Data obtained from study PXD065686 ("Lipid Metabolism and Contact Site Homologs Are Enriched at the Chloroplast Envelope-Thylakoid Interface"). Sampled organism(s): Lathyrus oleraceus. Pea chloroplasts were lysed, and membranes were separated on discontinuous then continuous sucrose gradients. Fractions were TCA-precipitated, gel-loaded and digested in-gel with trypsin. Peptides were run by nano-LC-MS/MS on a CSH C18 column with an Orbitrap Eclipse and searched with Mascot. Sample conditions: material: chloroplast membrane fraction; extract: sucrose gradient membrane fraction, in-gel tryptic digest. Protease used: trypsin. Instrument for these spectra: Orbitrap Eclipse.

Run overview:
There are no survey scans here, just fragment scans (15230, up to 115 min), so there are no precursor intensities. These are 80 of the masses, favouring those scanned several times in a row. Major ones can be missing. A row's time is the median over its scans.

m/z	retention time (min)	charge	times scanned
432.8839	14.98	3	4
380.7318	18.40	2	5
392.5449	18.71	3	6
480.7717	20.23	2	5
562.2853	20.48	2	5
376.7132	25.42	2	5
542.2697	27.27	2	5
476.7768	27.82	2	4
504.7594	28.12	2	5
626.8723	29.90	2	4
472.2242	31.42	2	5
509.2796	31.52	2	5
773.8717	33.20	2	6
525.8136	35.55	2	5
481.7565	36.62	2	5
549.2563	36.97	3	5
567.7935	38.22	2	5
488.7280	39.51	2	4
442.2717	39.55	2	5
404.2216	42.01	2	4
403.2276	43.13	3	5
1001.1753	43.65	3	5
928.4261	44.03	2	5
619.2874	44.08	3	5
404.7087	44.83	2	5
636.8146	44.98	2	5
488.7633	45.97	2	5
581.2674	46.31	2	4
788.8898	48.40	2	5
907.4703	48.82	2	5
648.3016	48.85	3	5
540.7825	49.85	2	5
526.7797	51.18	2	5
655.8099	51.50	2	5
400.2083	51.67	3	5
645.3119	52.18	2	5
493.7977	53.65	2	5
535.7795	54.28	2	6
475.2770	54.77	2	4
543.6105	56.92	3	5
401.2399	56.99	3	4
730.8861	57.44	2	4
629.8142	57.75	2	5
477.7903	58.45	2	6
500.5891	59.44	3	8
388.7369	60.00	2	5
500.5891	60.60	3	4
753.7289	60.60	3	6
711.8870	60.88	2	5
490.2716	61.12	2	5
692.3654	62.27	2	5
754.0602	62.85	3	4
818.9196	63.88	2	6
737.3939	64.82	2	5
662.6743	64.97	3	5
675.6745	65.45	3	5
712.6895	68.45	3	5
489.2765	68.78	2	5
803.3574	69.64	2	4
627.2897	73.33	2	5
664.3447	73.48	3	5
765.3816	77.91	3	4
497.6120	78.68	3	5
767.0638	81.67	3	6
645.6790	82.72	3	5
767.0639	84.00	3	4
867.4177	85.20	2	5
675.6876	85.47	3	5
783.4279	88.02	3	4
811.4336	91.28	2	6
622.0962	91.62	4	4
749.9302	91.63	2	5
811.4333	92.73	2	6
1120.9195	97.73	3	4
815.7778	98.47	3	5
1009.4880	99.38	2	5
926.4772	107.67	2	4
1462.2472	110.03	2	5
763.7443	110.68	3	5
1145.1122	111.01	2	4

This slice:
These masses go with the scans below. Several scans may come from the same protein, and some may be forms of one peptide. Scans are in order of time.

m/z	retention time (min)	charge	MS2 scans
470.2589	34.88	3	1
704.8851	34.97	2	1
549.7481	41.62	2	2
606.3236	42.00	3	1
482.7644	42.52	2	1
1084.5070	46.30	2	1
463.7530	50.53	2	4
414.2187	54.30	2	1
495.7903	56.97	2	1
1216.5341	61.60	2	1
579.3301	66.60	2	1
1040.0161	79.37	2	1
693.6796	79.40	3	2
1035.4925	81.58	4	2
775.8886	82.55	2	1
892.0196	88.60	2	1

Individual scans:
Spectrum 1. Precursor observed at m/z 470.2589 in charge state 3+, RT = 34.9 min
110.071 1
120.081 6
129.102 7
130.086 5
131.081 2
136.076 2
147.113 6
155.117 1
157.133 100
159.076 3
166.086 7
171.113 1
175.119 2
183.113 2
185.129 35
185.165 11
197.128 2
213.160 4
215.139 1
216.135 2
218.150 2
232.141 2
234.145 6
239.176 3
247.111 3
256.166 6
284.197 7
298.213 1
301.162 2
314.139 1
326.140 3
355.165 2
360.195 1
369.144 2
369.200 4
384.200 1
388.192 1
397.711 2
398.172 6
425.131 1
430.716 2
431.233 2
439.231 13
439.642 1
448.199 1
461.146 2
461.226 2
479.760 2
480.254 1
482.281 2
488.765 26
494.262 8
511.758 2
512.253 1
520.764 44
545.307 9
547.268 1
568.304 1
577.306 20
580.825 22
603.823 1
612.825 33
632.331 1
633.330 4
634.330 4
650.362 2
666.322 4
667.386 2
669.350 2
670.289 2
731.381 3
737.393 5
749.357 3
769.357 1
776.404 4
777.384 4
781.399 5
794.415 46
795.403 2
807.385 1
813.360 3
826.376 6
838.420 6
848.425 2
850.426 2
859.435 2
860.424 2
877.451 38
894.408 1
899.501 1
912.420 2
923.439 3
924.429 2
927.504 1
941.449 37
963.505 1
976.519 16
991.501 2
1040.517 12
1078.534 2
Proposed sequence: ALALVM[Oxidation]GSRPYSK
Probability: 99%
Ion assignments: 157.133 -> a2, 794.415 -> y7, 520.764 -> y9^2+, 877.451 -> y8-64, 941.449 -> y8, 185.129 -> b2, 612.825 -> y11^2+, 488.765 -> y9-64^2+, 580.825 -> y11-64^2+, 577.306 -> y10^2+, 976.519 -> y9-64, 1040.517 -> y9, 185.165 -> internal LV-28, 545.307 -> y10-64^2+, 494.262 -> y4, 129.102 -> y1-18, 284.197 -> internal ALV, 256.166 -> b3, 234.145 -> y2, 147.113 -> y1, 737.393 -> y6, 130.086 -> y1-17, 369.200 -> y6^2+, 776.404 -> y7-18, 633.330 -> y5-17, 213.160 -> internal LV, 777.384 -> y7-17, 923.439 -> y8-18, 247.111 -> internal VM[Oxidation], 650.362 -> y5, 216.135 -> y2-18, 397.711 -> y7^2+, 924.429 -> y8-17, 136.076 -> imm. Y, 511.758 -> y9-18^2+, 431.233 -> internal ALVM[Oxidation], 301.162 -> internal GSR, 360.195 -> y6-18^2+, 603.823 -> y11-18^2+, 512.253 -> y9-17^2+, 448.199 -> internal M[Oxidation]GSR, 568.304 -> y10-18^2+, 298.213 -> internal LAL

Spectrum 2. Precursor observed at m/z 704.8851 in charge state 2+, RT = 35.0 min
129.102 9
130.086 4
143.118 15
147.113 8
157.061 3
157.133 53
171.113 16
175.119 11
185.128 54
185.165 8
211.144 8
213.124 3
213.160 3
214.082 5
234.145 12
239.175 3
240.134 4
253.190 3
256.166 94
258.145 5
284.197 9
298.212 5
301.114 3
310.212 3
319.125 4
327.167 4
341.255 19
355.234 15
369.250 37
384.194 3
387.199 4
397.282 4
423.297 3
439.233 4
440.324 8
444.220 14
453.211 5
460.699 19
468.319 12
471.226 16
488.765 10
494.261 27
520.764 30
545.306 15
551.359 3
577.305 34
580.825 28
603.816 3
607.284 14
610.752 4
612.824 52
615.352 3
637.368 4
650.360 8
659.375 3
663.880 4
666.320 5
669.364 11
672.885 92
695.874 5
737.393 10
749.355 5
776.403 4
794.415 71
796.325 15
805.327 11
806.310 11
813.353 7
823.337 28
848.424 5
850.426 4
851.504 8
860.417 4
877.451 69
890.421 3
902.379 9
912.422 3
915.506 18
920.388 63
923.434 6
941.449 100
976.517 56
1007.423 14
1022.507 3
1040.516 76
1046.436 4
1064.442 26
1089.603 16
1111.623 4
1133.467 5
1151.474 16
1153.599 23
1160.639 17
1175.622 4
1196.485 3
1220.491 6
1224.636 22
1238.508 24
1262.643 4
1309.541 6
Same neutral mass as scan 1, at another charge and at about the same time. The peaks in common include that scan's y5, y6, y7, y8, y9, y9^2+, y10^2+ and y11^2+.
Proposed sequence: ALALVM[Oxidation]GSRPYSK
Probability: 99%
Ion assignments: 941.449 -> y8, 256.166 -> b3, 672.885 -> parent-64^2+, 1040.516 -> y9, 794.415 -> y7, 877.451 -> y8-64, 976.517 -> y9-64, 185.128 -> b2, 157.133 -> a2, 612.824 -> y11^2+, 369.250 -> b4, 577.305 -> y10^2+, 520.764 -> y9^2+, 580.825 -> y11-64^2+, 494.261 -> y4, 1153.599 -> y10, 1224.636 -> y11, 341.255 -> a4, 915.506 -> b9, 1160.639 -> y11-64, 1089.603 -> y10-64, 471.226 -> y8^2+, 545.306 -> y10-64^2+, 468.319 -> b5, 234.145 -> y2, 669.364 -> y12^2+, 488.765 -> y9-64^2+, 737.393 -> y6, 284.197 -> internal ALV, 129.102 -> y1-18, 440.324 -> a5, 185.165 -> internal LV-28, 851.504 -> b9-64, 147.113 -> y1, 650.360 -> y5, 923.434 -> y8-18, 695.874 -> parent-18^2+, 298.212 -> internal LAL, 130.086 -> y1-17, 1262.643 -> b12, 1175.622 -> b11, 637.368 -> y12-64^2+, 1111.623 -> b11-64, 397.282 -> internal LALV, 776.403 -> y7-18, 1022.507 -> y9-18, 615.352 -> b6, 603.816 -> y11-18^2+, 213.160 -> internal LV

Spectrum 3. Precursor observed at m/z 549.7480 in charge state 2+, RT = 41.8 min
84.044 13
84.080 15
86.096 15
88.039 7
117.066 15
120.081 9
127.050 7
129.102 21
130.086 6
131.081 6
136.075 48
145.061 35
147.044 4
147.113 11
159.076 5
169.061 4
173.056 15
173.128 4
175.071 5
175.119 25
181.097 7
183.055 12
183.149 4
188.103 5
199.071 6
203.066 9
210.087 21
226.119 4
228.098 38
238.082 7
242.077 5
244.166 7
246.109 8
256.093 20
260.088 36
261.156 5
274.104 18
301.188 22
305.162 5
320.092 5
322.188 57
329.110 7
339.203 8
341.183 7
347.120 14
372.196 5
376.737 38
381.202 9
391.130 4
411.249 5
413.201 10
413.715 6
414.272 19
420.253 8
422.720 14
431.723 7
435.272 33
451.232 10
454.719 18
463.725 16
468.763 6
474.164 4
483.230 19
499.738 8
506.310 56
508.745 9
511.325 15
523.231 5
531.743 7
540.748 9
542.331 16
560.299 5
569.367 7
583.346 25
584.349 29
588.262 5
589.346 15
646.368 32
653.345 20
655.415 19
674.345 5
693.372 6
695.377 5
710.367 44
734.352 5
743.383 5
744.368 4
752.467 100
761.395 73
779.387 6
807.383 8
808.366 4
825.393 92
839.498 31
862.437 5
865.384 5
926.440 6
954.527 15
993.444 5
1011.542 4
Proposed sequence: unassigned

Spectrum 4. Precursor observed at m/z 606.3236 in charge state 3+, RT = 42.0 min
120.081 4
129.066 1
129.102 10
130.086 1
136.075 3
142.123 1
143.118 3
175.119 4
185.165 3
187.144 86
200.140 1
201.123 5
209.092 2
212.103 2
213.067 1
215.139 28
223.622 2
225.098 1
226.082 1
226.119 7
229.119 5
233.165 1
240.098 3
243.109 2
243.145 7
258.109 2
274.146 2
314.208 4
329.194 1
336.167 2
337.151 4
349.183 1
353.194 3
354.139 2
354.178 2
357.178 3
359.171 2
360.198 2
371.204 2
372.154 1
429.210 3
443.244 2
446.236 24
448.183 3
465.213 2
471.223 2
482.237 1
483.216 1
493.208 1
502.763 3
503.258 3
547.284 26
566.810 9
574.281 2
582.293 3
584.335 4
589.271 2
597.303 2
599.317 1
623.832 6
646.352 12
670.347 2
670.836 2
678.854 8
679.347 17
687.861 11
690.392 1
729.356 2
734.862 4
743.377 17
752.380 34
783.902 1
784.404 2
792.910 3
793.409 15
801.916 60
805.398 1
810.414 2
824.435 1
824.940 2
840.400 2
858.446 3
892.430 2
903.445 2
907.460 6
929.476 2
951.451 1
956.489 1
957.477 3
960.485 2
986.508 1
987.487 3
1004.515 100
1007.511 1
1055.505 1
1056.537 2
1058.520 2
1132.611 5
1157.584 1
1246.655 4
Proposed sequence: TLVEQNKPNFVTPSSR
Probability: 99%
Ion assignments: 1004.515 -> y9, 187.144 -> a2, 801.916 -> y14^2+, 752.380 -> y13^2+, 215.139 -> b2, 547.284 -> y5, 446.236 -> y4, 743.377 -> y13-18^2+, 679.347 -> y12-17^2+, 646.352 -> y6, 687.861 -> y12^2+, 566.810 -> y10^2+, 678.854 -> y12-18^2+, 243.145 -> internal NK, 623.832 -> y11^2+, 907.460 -> y8, 229.119 -> internal VE, 201.123 -> internal VT, 1132.611 -> y10, 314.208 -> b3, 1246.655 -> y11, 120.081 -> imm. F, 175.119 -> y1, 429.210 -> y4-17, 357.178 -> internal VEQ, 240.098 -> internal EQ-18, 792.910 -> y14-18^2+, 502.763 -> y9^2+, 987.487 -> y9-17, 471.223 -> internal VEQN, 258.109 -> internal EQ, 359.171 -> internal PNF, 212.103 -> internal PN, 371.204 -> internal QNK, 243.109 -> internal QN, 223.622 -> y4^2+, 274.146 -> y5^2+, 354.139 -> internal EQN-18, 349.183 -> y3, 986.508 -> y9-18, 372.154 -> internal EQN, 1007.511 -> b9-17

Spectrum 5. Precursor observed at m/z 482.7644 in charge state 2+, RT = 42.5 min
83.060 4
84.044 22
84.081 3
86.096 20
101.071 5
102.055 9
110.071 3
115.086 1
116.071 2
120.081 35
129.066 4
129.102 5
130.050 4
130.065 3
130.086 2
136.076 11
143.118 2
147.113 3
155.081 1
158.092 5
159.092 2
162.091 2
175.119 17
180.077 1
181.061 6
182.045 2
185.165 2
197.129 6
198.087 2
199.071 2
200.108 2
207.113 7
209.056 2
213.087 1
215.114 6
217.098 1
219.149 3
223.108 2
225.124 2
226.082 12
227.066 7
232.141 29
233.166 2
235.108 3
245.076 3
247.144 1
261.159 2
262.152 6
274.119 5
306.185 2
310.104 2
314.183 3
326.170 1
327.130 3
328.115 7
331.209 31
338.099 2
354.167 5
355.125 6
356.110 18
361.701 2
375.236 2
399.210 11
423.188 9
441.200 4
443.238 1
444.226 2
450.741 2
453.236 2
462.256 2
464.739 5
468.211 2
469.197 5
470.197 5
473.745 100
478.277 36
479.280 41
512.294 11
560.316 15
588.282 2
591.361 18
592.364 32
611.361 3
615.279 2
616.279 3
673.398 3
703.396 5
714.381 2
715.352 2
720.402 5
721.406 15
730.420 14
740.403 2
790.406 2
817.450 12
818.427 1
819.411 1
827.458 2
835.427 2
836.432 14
Proposed sequence: FSGLGQISR
Probability: 99%
Ion assignments: 120.081 -> imm. F, 84.044 -> imm. Q-17, 86.096 -> imm. L/I, 175.119 -> y1, 560.316 -> y5, 730.420 -> y7, 817.450 -> y8, 207.113 -> a2, 262.152 -> y2, 158.092 -> y1-17, 274.119 -> b3-18, 101.071 -> imm. Q, 235.108 -> b2, 673.398 -> y6, 444.226 -> b5-18, 790.406 -> b8, 375.236 -> y3, 217.098 -> b2-18

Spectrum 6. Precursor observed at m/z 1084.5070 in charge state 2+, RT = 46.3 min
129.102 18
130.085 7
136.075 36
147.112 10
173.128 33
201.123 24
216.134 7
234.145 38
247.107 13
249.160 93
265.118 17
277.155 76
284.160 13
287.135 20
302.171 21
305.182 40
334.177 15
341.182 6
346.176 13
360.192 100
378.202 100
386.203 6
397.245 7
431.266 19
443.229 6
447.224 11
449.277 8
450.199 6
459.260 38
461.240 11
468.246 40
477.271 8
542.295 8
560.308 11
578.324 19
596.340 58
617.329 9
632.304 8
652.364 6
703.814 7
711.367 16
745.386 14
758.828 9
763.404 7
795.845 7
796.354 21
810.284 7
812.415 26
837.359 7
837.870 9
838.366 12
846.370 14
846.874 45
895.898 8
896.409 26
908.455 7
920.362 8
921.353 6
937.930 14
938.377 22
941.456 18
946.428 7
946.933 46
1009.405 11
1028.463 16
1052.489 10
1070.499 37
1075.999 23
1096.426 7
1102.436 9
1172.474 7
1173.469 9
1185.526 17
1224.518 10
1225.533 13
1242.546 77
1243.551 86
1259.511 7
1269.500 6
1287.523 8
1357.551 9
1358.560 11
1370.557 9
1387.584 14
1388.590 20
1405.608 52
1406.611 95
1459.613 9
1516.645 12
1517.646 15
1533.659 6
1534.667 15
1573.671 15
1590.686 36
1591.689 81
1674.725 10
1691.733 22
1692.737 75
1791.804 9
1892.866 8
Proposed sequence: LYTVTGQYGDEETDKYASK
Probability: 99%
Ion assignments: 378.202 -> b3, 360.192 -> b3-18, 249.160 -> a2, 1243.551 -> y11 iso1, 1242.546 -> y11, 277.155 -> b2, 596.340 -> y5, 1405.608 -> y12, 305.182 -> y3, 468.246 -> y4, 234.145 -> y2, 459.260 -> b4-18, 1070.499 -> y9, 1590.686 -> y14, 136.075 -> imm. Y, 173.128 -> internal TV-28, 812.415 -> y7, 201.123 -> internal TV, 1075.999 -> parent-17^2+, 1691.733 -> y15, 302.171 -> internal TVT, 287.135 -> internal TGQ, 1388.590 -> y12-17, 578.324 -> b5, 941.456 -> y8, 129.102 -> y1-18, 265.118 -> internal YT, 1185.526 -> y10, 711.367 -> y6, 1517.646 -> y13-17 iso1, 1573.671 -> y14-17, 846.370 -> y15^2+, 745.386 -> b7-18, 1387.584 -> y12-18, 284.160 -> internal TVT-18, 1225.533 -> y11-17, 247.107 -> internal YT-18, 1516.645 -> y13-17, 560.308 -> b5-18, 1674.725 -> y15-17, 147.112 -> y1, 1052.489 -> y9-18, 617.329 -> b6-18, 758.828 -> y13-17^2+, 895.898 -> y16^2+, 477.271 -> b4, 449.277 -> a4, 837.359 -> y15-18^2+, 216.134 -> y2-18, 946.428 -> y17^2+, 130.085 -> y1-17, 795.845 -> y14^2+, 763.404 -> b7, 908.455 -> b8-18, 386.203 -> internal VTGQ, 450.199 -> internal TGQY, 1533.659 -> y13

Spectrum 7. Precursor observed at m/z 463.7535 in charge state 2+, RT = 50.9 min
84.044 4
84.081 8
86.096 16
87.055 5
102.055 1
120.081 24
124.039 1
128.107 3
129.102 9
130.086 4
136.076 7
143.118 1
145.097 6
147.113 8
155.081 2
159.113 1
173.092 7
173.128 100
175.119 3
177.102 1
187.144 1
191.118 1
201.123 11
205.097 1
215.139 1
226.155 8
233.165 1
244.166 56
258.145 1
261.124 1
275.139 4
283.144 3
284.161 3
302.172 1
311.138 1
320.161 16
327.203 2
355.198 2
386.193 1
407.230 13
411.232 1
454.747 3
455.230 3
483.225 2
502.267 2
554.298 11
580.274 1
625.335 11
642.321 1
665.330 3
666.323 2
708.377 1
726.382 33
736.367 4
Proposed sequence: SLTAFYPK
Probability: 99%
Ion assignments: 173.128 -> a2, 244.166 -> y2, 726.382 -> y6, 120.081 -> imm. F, 86.096 -> imm. L/I, 320.161 -> internal TAF, 407.230 -> y3, 201.123 -> b2, 625.335 -> y5, 554.298 -> y4, 129.102 -> y1-18, 226.155 -> y2-18, 84.081 -> imm. K-17, 147.113 -> y1, 136.076 -> imm. Y, 173.092 -> internal TA, 145.097 -> internal TA-28, 130.086 -> y1-17, 454.747 -> parent-18^2+, 283.144 -> internal FY-28, 284.161 -> b3-18, 665.330 -> b6-18, 502.267 -> b5-18, 483.225 -> internal TAFY, 355.198 -> b4-18, 155.081 -> internal TA-18, 302.172 -> b3, 411.232 -> y7-18^2+, 261.124 -> internal YP, 215.139 -> internal LT, 311.138 -> internal FY, 708.377 -> y6-18, 187.144 -> internal LT-28

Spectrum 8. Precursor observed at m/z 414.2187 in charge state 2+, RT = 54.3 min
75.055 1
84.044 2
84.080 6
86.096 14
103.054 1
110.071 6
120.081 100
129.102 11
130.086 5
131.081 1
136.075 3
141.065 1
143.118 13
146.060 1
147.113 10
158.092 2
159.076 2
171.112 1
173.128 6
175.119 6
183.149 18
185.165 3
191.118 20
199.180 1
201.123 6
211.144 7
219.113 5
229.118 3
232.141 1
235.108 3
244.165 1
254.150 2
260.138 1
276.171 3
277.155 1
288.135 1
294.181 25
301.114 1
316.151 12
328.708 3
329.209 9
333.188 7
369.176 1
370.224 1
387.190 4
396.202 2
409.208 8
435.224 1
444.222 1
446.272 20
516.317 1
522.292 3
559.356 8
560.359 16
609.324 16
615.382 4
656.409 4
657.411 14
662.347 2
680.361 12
Proposed sequence: FASLDFK
Probability: 99%
Ion assignments: 120.081 -> imm. F, 294.181 -> y2, 191.118 -> a2, 609.324 -> y5, 86.096 -> imm. L/I, 680.361 -> y6, 316.151 -> internal SLD, 129.102 -> y1-18, 147.113 -> y1, 409.208 -> y3, 84.080 -> imm. K-17, 201.123 -> internal SL, 173.128 -> internal SL-28, 219.113 -> b2, 130.086 -> y1-17, 387.190 -> internal ASLD, 276.171 -> y2-18, 229.118 -> internal LD, 522.292 -> y4, 662.347 -> y6-18, 159.076 -> internal AS, 141.065 -> internal AS-18, 131.081 -> internal AS-28, 277.155 -> y2-17, 288.135 -> b3-18

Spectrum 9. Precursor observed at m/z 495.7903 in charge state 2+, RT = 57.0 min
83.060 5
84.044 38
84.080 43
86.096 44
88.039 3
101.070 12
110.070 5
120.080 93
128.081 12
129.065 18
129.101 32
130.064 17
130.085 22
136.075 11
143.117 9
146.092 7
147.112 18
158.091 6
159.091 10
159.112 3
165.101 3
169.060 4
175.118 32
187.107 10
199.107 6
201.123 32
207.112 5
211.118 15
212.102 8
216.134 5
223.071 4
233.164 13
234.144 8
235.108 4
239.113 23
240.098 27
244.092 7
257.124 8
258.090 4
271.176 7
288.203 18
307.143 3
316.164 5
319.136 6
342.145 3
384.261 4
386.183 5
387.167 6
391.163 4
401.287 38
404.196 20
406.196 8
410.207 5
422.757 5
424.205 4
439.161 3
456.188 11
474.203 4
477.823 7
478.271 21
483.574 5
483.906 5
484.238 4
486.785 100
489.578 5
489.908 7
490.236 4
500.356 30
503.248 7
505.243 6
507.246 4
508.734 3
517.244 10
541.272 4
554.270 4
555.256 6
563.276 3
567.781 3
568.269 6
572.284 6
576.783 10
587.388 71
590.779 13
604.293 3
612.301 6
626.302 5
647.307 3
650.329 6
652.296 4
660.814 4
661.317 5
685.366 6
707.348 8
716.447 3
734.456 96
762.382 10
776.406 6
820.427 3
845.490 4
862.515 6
Proposed sequence: QQFSVILR
Probability: 99%
Ion assignments: 486.785 -> parent-18^2+, 734.456 -> y6, 120.080 -> imm. F, 587.388 -> y5, 86.096 -> imm. L/I, 84.044 -> imm. Q-17, 401.287 -> y3, 175.118 -> y1, 500.356 -> y4, 240.098 -> b2-17, 239.113 -> b2-18, 404.196 -> b3, 288.203 -> y2, 101.070 -> a1, 187.107 -> internal SV, 257.124 -> b2, 271.176 -> y2-17, 572.284 -> b5-18, 387.167 -> b3-17, 862.515 -> y7, 685.366 -> b6-18, 158.091 -> y1-17, 207.112 -> internal FS-28, 422.757 -> y7-18^2+, 386.183 -> b3-18, 235.108 -> internal FS, 384.261 -> y3-17, 845.490 -> y7-17, 474.203 -> b4-17, 716.447 -> y6-18, 159.112 -> internal SV-28

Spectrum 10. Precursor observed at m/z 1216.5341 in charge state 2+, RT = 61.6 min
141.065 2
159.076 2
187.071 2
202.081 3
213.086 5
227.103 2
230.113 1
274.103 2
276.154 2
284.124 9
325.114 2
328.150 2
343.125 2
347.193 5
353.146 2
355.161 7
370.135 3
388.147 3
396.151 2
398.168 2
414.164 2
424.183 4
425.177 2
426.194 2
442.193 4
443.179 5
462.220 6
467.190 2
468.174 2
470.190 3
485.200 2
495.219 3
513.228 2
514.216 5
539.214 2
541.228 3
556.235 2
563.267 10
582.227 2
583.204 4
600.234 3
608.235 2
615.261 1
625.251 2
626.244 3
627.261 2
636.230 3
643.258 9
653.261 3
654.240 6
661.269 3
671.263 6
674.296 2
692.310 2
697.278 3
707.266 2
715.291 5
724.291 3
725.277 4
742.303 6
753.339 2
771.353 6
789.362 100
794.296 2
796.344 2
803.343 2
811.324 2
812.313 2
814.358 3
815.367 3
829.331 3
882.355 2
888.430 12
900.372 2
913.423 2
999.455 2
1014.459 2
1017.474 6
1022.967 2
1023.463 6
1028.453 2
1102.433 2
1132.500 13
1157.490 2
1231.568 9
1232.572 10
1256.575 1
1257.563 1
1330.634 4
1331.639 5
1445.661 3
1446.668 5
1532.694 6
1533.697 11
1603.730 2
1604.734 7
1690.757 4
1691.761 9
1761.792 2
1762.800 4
Proposed sequence: ADSNPDAASASDVVDEVPETDAEK
Probability: 99%
Ion assignments: 789.362 -> y7, 1132.500 -> y10, 888.430 -> y8, 1533.697 -> y14 iso1, 1232.572 -> y11 iso1, 563.267 -> y5, 284.124 -> internal PDA, 643.258 -> internal PETDAE, 1231.568 -> y11, 355.161 -> internal PDAA, 771.353 -> y7-18, 1017.474 -> y9, 742.303 -> b8, 1532.694 -> y14, 654.240 -> b7-17, 462.220 -> y4, 671.263 -> b7, 1331.639 -> y12 iso1, 443.179 -> internal PETD, 514.216 -> internal PETDA, 213.086 -> internal PD, 347.193 -> y3, 1446.668 -> y13 iso1, 725.277 -> b8-17, 442.193 -> internal PDAAS, 583.204 -> b6-17, 1330.634 -> y12, 1690.757 -> y16, 1762.800 -> y17 iso1, 724.291 -> b8-18, 370.135 -> b4-18, 1445.661 -> y13, 829.331 -> b9, 388.147 -> b4, 202.081 -> internal SN, 1603.730 -> y15, 414.164 -> internal DSNP, 1761.792 -> y17, 812.313 -> b9-17, 328.150 -> internal PET, 811.324 -> b9-18, 692.310 -> y6, 513.228 -> internal PDAASA, 485.200 -> b5, 159.076 -> a2, 187.071 -> b2, 999.455 -> y9-18, 274.103 -> b3, 276.154 -> y2, 398.168 -> internal NPDA, 468.174 -> b5-17, 227.103 -> internal PE, 1102.433 -> b12, 882.355 -> b10-18, 1014.459 -> y20-17^2+, 900.372 -> b10, 467.190 -> b5-18, 1022.967 -> y20^2+, 674.296 -> y6-18, 230.113 -> internal AAS

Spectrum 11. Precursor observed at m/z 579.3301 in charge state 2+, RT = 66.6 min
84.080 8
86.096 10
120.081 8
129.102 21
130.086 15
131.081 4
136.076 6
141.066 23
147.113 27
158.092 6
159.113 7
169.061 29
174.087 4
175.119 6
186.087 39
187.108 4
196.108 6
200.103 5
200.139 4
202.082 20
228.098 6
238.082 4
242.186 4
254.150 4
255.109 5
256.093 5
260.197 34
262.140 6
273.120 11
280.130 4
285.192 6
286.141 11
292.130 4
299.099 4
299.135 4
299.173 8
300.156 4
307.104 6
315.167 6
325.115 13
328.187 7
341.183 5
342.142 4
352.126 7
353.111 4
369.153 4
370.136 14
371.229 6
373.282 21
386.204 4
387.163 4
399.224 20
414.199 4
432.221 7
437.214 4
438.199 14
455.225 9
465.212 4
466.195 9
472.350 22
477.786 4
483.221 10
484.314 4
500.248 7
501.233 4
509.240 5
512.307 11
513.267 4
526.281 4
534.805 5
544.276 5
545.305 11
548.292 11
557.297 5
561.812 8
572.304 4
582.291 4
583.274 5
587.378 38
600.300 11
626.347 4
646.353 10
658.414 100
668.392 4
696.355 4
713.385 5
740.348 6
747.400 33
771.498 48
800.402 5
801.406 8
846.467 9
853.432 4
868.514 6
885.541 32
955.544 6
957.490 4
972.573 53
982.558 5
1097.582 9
Proposed sequence: ANSNLADVILK
Probability: 99%
Ion assignments: 658.414 -> y6, 972.573 -> y9, 771.498 -> y7, 186.087 -> b2, 587.378 -> y5, 260.197 -> y2, 885.541 -> y8, 169.061 -> b2-17, 147.113 -> y1, 472.350 -> y4, 129.102 -> y1-18, 373.282 -> y3, 202.082 -> internal NS, 399.224 -> internal LADV, 130.086 -> y1-17, 370.136 -> b4-17, 273.120 -> b3, 286.141 -> internal ADV, 483.221 -> b5-17, 86.096 -> imm. L/I, 84.080 -> imm. K-17, 299.173 -> internal NLA, 500.248 -> b5, 328.187 -> internal DVI, 868.514 -> y8-17, 158.092 -> a2, 315.167 -> internal SNL, 955.544 -> y9-17, 256.093 -> b3-17, 534.805 -> y10-18^2+, 255.109 -> b3-18, 369.153 -> b4-18, 300.156 -> internal LAD, 414.199 -> internal NLAD, 386.204 -> internal SNLA, 477.786 -> y9-18^2+, 242.186 -> y2-18, 387.163 -> b4, 174.087 -> internal NS-28

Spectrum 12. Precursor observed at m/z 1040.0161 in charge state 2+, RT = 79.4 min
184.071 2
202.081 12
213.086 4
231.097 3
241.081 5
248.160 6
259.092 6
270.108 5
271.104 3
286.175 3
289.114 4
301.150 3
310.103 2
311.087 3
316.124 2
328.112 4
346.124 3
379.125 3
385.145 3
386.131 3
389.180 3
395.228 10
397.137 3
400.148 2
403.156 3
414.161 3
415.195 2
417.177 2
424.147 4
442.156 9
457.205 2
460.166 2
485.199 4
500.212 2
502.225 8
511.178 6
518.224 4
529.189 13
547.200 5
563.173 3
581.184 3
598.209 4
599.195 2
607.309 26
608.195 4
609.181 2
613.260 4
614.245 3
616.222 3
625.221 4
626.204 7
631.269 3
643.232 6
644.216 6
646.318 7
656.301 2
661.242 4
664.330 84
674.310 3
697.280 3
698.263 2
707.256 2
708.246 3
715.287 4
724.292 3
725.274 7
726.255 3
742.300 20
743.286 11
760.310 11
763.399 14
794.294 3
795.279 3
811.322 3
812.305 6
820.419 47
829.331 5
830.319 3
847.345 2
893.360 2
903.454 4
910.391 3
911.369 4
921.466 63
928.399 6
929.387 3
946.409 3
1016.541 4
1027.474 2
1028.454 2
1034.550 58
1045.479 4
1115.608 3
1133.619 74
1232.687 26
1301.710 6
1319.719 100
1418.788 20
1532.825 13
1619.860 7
Proposed sequence: EESNSNVSVVITGVGPDFTK
Probability: 99%
Ion assignments: 1319.719 -> y13, 664.330 -> y6, 1133.619 -> y11, 921.466 -> y9, 1034.550 -> y10, 820.419 -> y8, 607.309 -> y5, 1232.687 -> y12, 742.300 -> b7-18, 1418.788 -> y14, 763.399 -> y7, 529.189 -> b5-18, 1532.825 -> y15, 202.081 -> internal SN, 760.310 -> b7, 743.286 -> b7-17, 395.228 -> y3, 442.156 -> b4-18, 646.318 -> y6-18, 1619.860 -> y16, 928.399 -> b9-18, 644.216 -> b6-17, 643.232 -> b6-18, 259.092 -> b2, 248.160 -> y2, 1301.710 -> y13-18, 241.081 -> b2-18, 547.200 -> b5, 829.331 -> b8-18, 270.108 -> internal GPD, 328.112 -> b3-18, 1016.541 -> y10-18, 289.114 -> internal SNS, 213.086 -> internal PD, 903.454 -> y9-18, 661.242 -> b6, 1045.479 -> b10, 403.156 -> internal SNSN, 301.150 -> internal SNV, 830.319 -> b8-17, 1115.608 -> y11-18, 231.097 -> a2, 929.387 -> b9-17, 286.175 -> internal VSV, 946.409 -> b9, 346.124 -> b3, 271.104 -> internal SNS-18, 460.166 -> b4, 417.177 -> internal GPDF, 1028.454 -> b10-17, 415.195 -> internal NSNV, 1027.474 -> b10-18, 847.345 -> b8, 184.071 -> internal SN-18, 316.124 -> internal NSN

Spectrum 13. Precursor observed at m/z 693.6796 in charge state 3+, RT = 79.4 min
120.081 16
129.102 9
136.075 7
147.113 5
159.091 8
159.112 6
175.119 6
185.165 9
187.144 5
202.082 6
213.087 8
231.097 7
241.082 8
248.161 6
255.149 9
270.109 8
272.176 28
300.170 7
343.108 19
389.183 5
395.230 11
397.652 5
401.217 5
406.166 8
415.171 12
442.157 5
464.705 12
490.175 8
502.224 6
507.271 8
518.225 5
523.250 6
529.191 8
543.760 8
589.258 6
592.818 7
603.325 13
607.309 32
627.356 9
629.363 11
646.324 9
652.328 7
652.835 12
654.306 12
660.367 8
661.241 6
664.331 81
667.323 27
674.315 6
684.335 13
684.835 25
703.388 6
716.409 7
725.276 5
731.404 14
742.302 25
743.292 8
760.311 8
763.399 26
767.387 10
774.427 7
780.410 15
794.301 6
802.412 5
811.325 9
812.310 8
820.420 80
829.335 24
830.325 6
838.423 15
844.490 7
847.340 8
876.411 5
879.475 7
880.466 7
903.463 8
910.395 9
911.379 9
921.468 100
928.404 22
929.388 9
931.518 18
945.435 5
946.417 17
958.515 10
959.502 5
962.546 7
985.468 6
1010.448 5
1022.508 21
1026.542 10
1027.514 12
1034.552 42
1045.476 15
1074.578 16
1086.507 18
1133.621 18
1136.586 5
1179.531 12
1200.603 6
Same neutral mass as scan 12, in a different charge state and at about the same time. The peaks in common include that scan's y3, y5, y6, y7, y8, y9, y10 and y11.
Proposed sequence: EESNSNVSVVITGVGPDFTK
Probability: 99%
Ion assignments: 921.468 -> y9, 664.331 -> y6, 820.420 -> y8, 1034.552 -> y10, 607.309 -> y5, 763.399 -> y7, 742.302 -> b7-18, 829.335 -> b8-18, 928.404 -> b9-18, 1133.621 -> y11, 946.417 -> b9, 120.081 -> imm. F, 1045.476 -> b10, 395.230 -> y3, 129.102 -> y1-18, 646.324 -> y6-18, 929.388 -> b9-17, 270.109 -> internal GPD, 760.311 -> b7, 213.087 -> internal PD, 660.367 -> y13^2+, 847.340 -> b8, 241.082 -> b2-18, 529.191 -> b5-18, 903.463 -> y9-18, 231.097 -> a2, 248.161 -> y2, 202.082 -> internal SN, 661.241 -> b6, 147.113 -> y1, 442.157 -> b4-18, 802.412 -> y8-18

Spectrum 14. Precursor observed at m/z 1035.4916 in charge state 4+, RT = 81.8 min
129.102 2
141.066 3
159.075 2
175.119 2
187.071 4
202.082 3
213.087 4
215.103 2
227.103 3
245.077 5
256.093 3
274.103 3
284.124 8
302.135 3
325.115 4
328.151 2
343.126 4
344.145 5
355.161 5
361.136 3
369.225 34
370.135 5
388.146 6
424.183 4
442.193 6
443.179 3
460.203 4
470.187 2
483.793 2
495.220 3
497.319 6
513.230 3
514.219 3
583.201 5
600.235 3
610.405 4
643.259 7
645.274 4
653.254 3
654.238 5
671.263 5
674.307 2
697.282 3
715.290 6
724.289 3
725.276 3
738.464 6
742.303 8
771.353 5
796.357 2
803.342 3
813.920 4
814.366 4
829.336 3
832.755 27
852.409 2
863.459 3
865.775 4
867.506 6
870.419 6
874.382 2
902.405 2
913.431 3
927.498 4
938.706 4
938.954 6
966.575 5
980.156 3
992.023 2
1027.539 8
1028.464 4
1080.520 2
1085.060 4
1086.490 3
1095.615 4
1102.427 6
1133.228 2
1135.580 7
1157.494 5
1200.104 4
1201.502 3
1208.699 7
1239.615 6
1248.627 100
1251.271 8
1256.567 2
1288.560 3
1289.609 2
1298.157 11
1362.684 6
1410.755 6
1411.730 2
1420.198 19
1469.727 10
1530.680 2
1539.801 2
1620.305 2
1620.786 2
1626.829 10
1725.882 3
Compared with scan 10, this peptide measures about 1706.88 Da heavier. The peaks in common include that scan's b2, b3, b4, b7, b8, b9 and b12.
Proposed sequence: ADSNPDAASASDVVDEVPETDAEKVSESDLEVEQLKPPR
Probability: 99%
Ion assignments: 1248.627 -> y22^2+, 369.225 -> y3, 832.755 -> y22^3+, 1420.198 -> y25^2+, 1298.157 -> y23^2+, 1469.727 -> y26^2+, 1626.829 -> y14, 742.303 -> b8, 1027.539 -> y18^2+, 1251.271 -> y35^3+, 284.124 -> internal PDA, 1135.580 -> y20^2+, 1208.699 -> y10, 643.259 -> internal PETDAE, 497.319 -> y4, 1362.684 -> y24^2+, 867.506 -> y7, 442.193 -> internal PDAAS, 388.146 -> b4, 738.464 -> y6, 1239.615 -> y22-18^2+, 1410.755 -> y12, 1102.427 -> b12, 344.145 -> internal VDE, 966.575 -> y8, 671.263 -> b7, 583.201 -> b6-17, 245.077 -> internal DE, 370.135 -> b4-18, 654.238 -> b7-17, 355.161 -> internal PDAA, 187.071 -> b2, 1085.060 -> y19^2+, 927.498 -> y16^2+, 813.920 -> y14^2+, 610.405 -> y5, 1095.615 -> y9, 1200.104 -> y21^2+, 213.087 -> internal PD, 865.775 -> y23^3+, 653.254 -> b7-18, 725.276 -> b8-17, 274.103 -> b3, 256.093 -> b3-18, 1201.502 -> b13, 302.135 -> internal SDV, 724.289 -> b8-18, 829.336 -> b9, 1725.882 -> y15, 980.156 -> y26^3+, 202.082 -> internal SN, 513.230 -> internal PDAASA, 227.103 -> internal PE, 361.136 -> internal SASD, 443.179 -> internal PETD, 863.459 -> y15^2+, 1620.305 -> y29^2+, 175.119 -> y1, 1539.801 -> y13, 215.103 -> internal DV, 992.023 -> y17^2+, 159.075 -> a2, 1080.520 -> y29^3+, 1133.228 -> y31^3+, 328.151 -> internal PET, 483.793 -> y8^2+

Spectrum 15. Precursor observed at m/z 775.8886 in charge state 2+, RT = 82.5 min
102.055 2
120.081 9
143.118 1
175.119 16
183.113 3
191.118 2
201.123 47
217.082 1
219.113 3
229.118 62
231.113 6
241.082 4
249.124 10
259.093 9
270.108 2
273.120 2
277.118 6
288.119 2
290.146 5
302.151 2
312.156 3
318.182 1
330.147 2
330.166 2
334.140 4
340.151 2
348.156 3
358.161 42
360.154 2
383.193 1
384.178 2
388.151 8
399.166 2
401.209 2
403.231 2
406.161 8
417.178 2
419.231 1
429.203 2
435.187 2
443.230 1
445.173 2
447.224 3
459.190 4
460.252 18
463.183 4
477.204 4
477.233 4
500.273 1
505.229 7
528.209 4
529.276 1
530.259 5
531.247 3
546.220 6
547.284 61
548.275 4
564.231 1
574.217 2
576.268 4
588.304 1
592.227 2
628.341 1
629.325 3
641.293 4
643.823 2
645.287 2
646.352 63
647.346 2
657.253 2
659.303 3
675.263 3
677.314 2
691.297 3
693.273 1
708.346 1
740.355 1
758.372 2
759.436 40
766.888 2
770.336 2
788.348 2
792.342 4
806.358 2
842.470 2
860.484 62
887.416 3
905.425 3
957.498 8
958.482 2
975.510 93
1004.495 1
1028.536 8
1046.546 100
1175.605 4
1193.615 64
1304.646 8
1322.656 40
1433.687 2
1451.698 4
Proposed sequence: VEEFADTLVSGLDR
Probability: 99%
Ion assignments: 1046.546 -> y10, 975.510 -> y9, 1193.615 -> y11, 646.352 -> y6, 229.118 -> b2, 860.484 -> y8, 547.284 -> y5, 201.123 -> a2, 358.161 -> b3, 1322.656 -> y12, 759.436 -> y7, 460.252 -> y4, 175.119 -> y1, 249.124 -> internal EF-28, 259.093 -> internal EE, 120.081 -> imm. F, 1304.646 -> y12-18, 1028.536 -> y10-18, 388.151 -> internal EEF-18, 406.161 -> internal EEF, 957.498 -> y9-18, 505.229 -> b4, 277.118 -> internal EF, 290.146 -> y2, 530.259 -> y5-17, 548.275 -> a5, 792.342 -> b7, 334.140 -> internal FAD, 576.268 -> b5, 1175.605 -> y11-18, 477.233 -> a4, 463.183 -> internal EFAD, 1451.698 -> y13, 241.082 -> internal EE-18, 887.416 -> b8-18, 348.156 -> internal EFA, 905.425 -> b8, 691.297 -> b6, 629.325 -> y6-17, 219.113 -> internal FA, 403.231 -> y3, 340.151 -> b3-18, 842.470 -> y8-18, 330.166 -> a3, 1433.687 -> y13-18, 435.187 -> internal FADT, 273.120 -> y2-17, 288.119 -> internal ADT, 191.118 -> internal FA-28, 330.147 -> internal EFA-18, 102.055 -> imm. E, 270.108 -> internal ADT-18, 958.482 -> y9-17, 766.888 -> parent-18^2+, 217.082 -> internal DT, 588.304 -> y11-18^2+, 628.341 -> y6-18, 1004.495 -> b9, 529.276 -> y5-18, 443.230 -> y4-17

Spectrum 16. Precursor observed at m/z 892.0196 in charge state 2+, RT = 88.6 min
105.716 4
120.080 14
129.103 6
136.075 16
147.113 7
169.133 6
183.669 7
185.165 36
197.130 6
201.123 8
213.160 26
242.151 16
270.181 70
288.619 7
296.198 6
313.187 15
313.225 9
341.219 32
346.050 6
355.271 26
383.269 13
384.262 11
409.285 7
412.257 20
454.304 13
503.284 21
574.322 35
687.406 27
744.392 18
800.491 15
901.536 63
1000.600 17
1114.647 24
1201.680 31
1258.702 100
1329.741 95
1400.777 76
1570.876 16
Proposed sequence: IVGLAAGSNVTLLADQIK
Probability: 99%
Ion assignments: 1258.702 -> y12, 1329.741 -> y13, 1400.777 -> y14, 270.181 -> b3, 901.536 -> y8, 185.165 -> a2, 574.322 -> y5, 341.219 -> internal VGLA, 1201.680 -> y11, 687.406 -> y6, 213.160 -> b2, 355.271 -> a4, 1114.647 -> y10, 503.284 -> y4, 1000.600 -> y9, 242.151 -> internal QI, 1570.876 -> y16, 800.491 -> y7, 313.187 -> internal GLAA, 454.304 -> b5, 383.269 -> b4, 201.123 -> internal VT, 147.113 -> y1, 129.103 -> y1-18

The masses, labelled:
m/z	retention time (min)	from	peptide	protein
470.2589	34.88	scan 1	ALALVM[Oxidation]GSRPYSK	peptidylprolyl isomerase (A0A9D4ZTX9)
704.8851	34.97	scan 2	ALALVM[Oxidation]GSRPYSK	peptidylprolyl isomerase (A0A9D4ZTX9)
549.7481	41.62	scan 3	not assigned	-
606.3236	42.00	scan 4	TLVEQNKPNFVTPSSR	DUF155 domain-containing protein (A0A9D4W5Z6)
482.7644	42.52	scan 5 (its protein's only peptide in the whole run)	FSGLGQISR	Uncharacterized protein (A0A9D4VZG8) (rests on one peptide)
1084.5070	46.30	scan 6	LYTVTGQYGDEETDKYASK	PsbP domain-containing protein 3 (A0A9D4WJ57)
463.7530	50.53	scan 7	SLTAFYPK	PsbP domain-containing protein 3 (A0A9D4WJ57)
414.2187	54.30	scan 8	FASLDFK	DUF155 domain-containing protein (A0A9D4W5Z6)
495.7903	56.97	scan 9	QQFSVILR	Inactive ATP-dependent zinc metalloprotease FTSHI 5 (A0A9D4WB26)
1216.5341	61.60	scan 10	ADSNPDAASASDVVDEVPETDAEK	60S ribosomal protein L19 (A0A9D4YIQ2)
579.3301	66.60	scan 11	ANSNLADVILK	DUF155 domain-containing protein (A0A9D4W5Z6)
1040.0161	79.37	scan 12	EESNSNVSVVITGVGPDFTK	PsbP domain-containing protein 3 (A0A9D4WJ57)
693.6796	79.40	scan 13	EESNSNVSVVITGVGPDFTK	PsbP domain-containing protein 3 (A0A9D4WJ57)
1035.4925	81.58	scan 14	ADSNPDAASASDVVDEVPETDAEKVSESDLEVEQLKPPR	60S ribosomal protein L19 (A0A9D4YIQ2)
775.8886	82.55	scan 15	VEEFADTLVSGLDR	PsbP domain-containing protein 3 (A0A9D4WJ57)
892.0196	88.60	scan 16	IVGLAAGSNVTLLADQIK	1-deoxy-D-xylulose-5-phosphate reductoisomerase (A0A9D4XM75)

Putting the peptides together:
- Scans 4, 8 and 11: 3 peptides of DUF155 domain-containing protein (KIW84_062478, A0A9D4W5Z6). These scans cover residues 135-150, 305-315 and 348-354 of its 404 residues.
- Scans 6, 7, 12, 13 and 15: 4 peptides of PsbP domain-containing protein 3 (KIW84_050260, A0A9D4WJ57). These scans cover residues 113-140, 147-160 and 213-231 of its 243 residues.
- Scans 10 and 14: 2 peptides of 60S ribosomal protein L19 (KIW84_025144, A0A9D4YIQ2). These scans cover residues 62-100 of its 220 residues.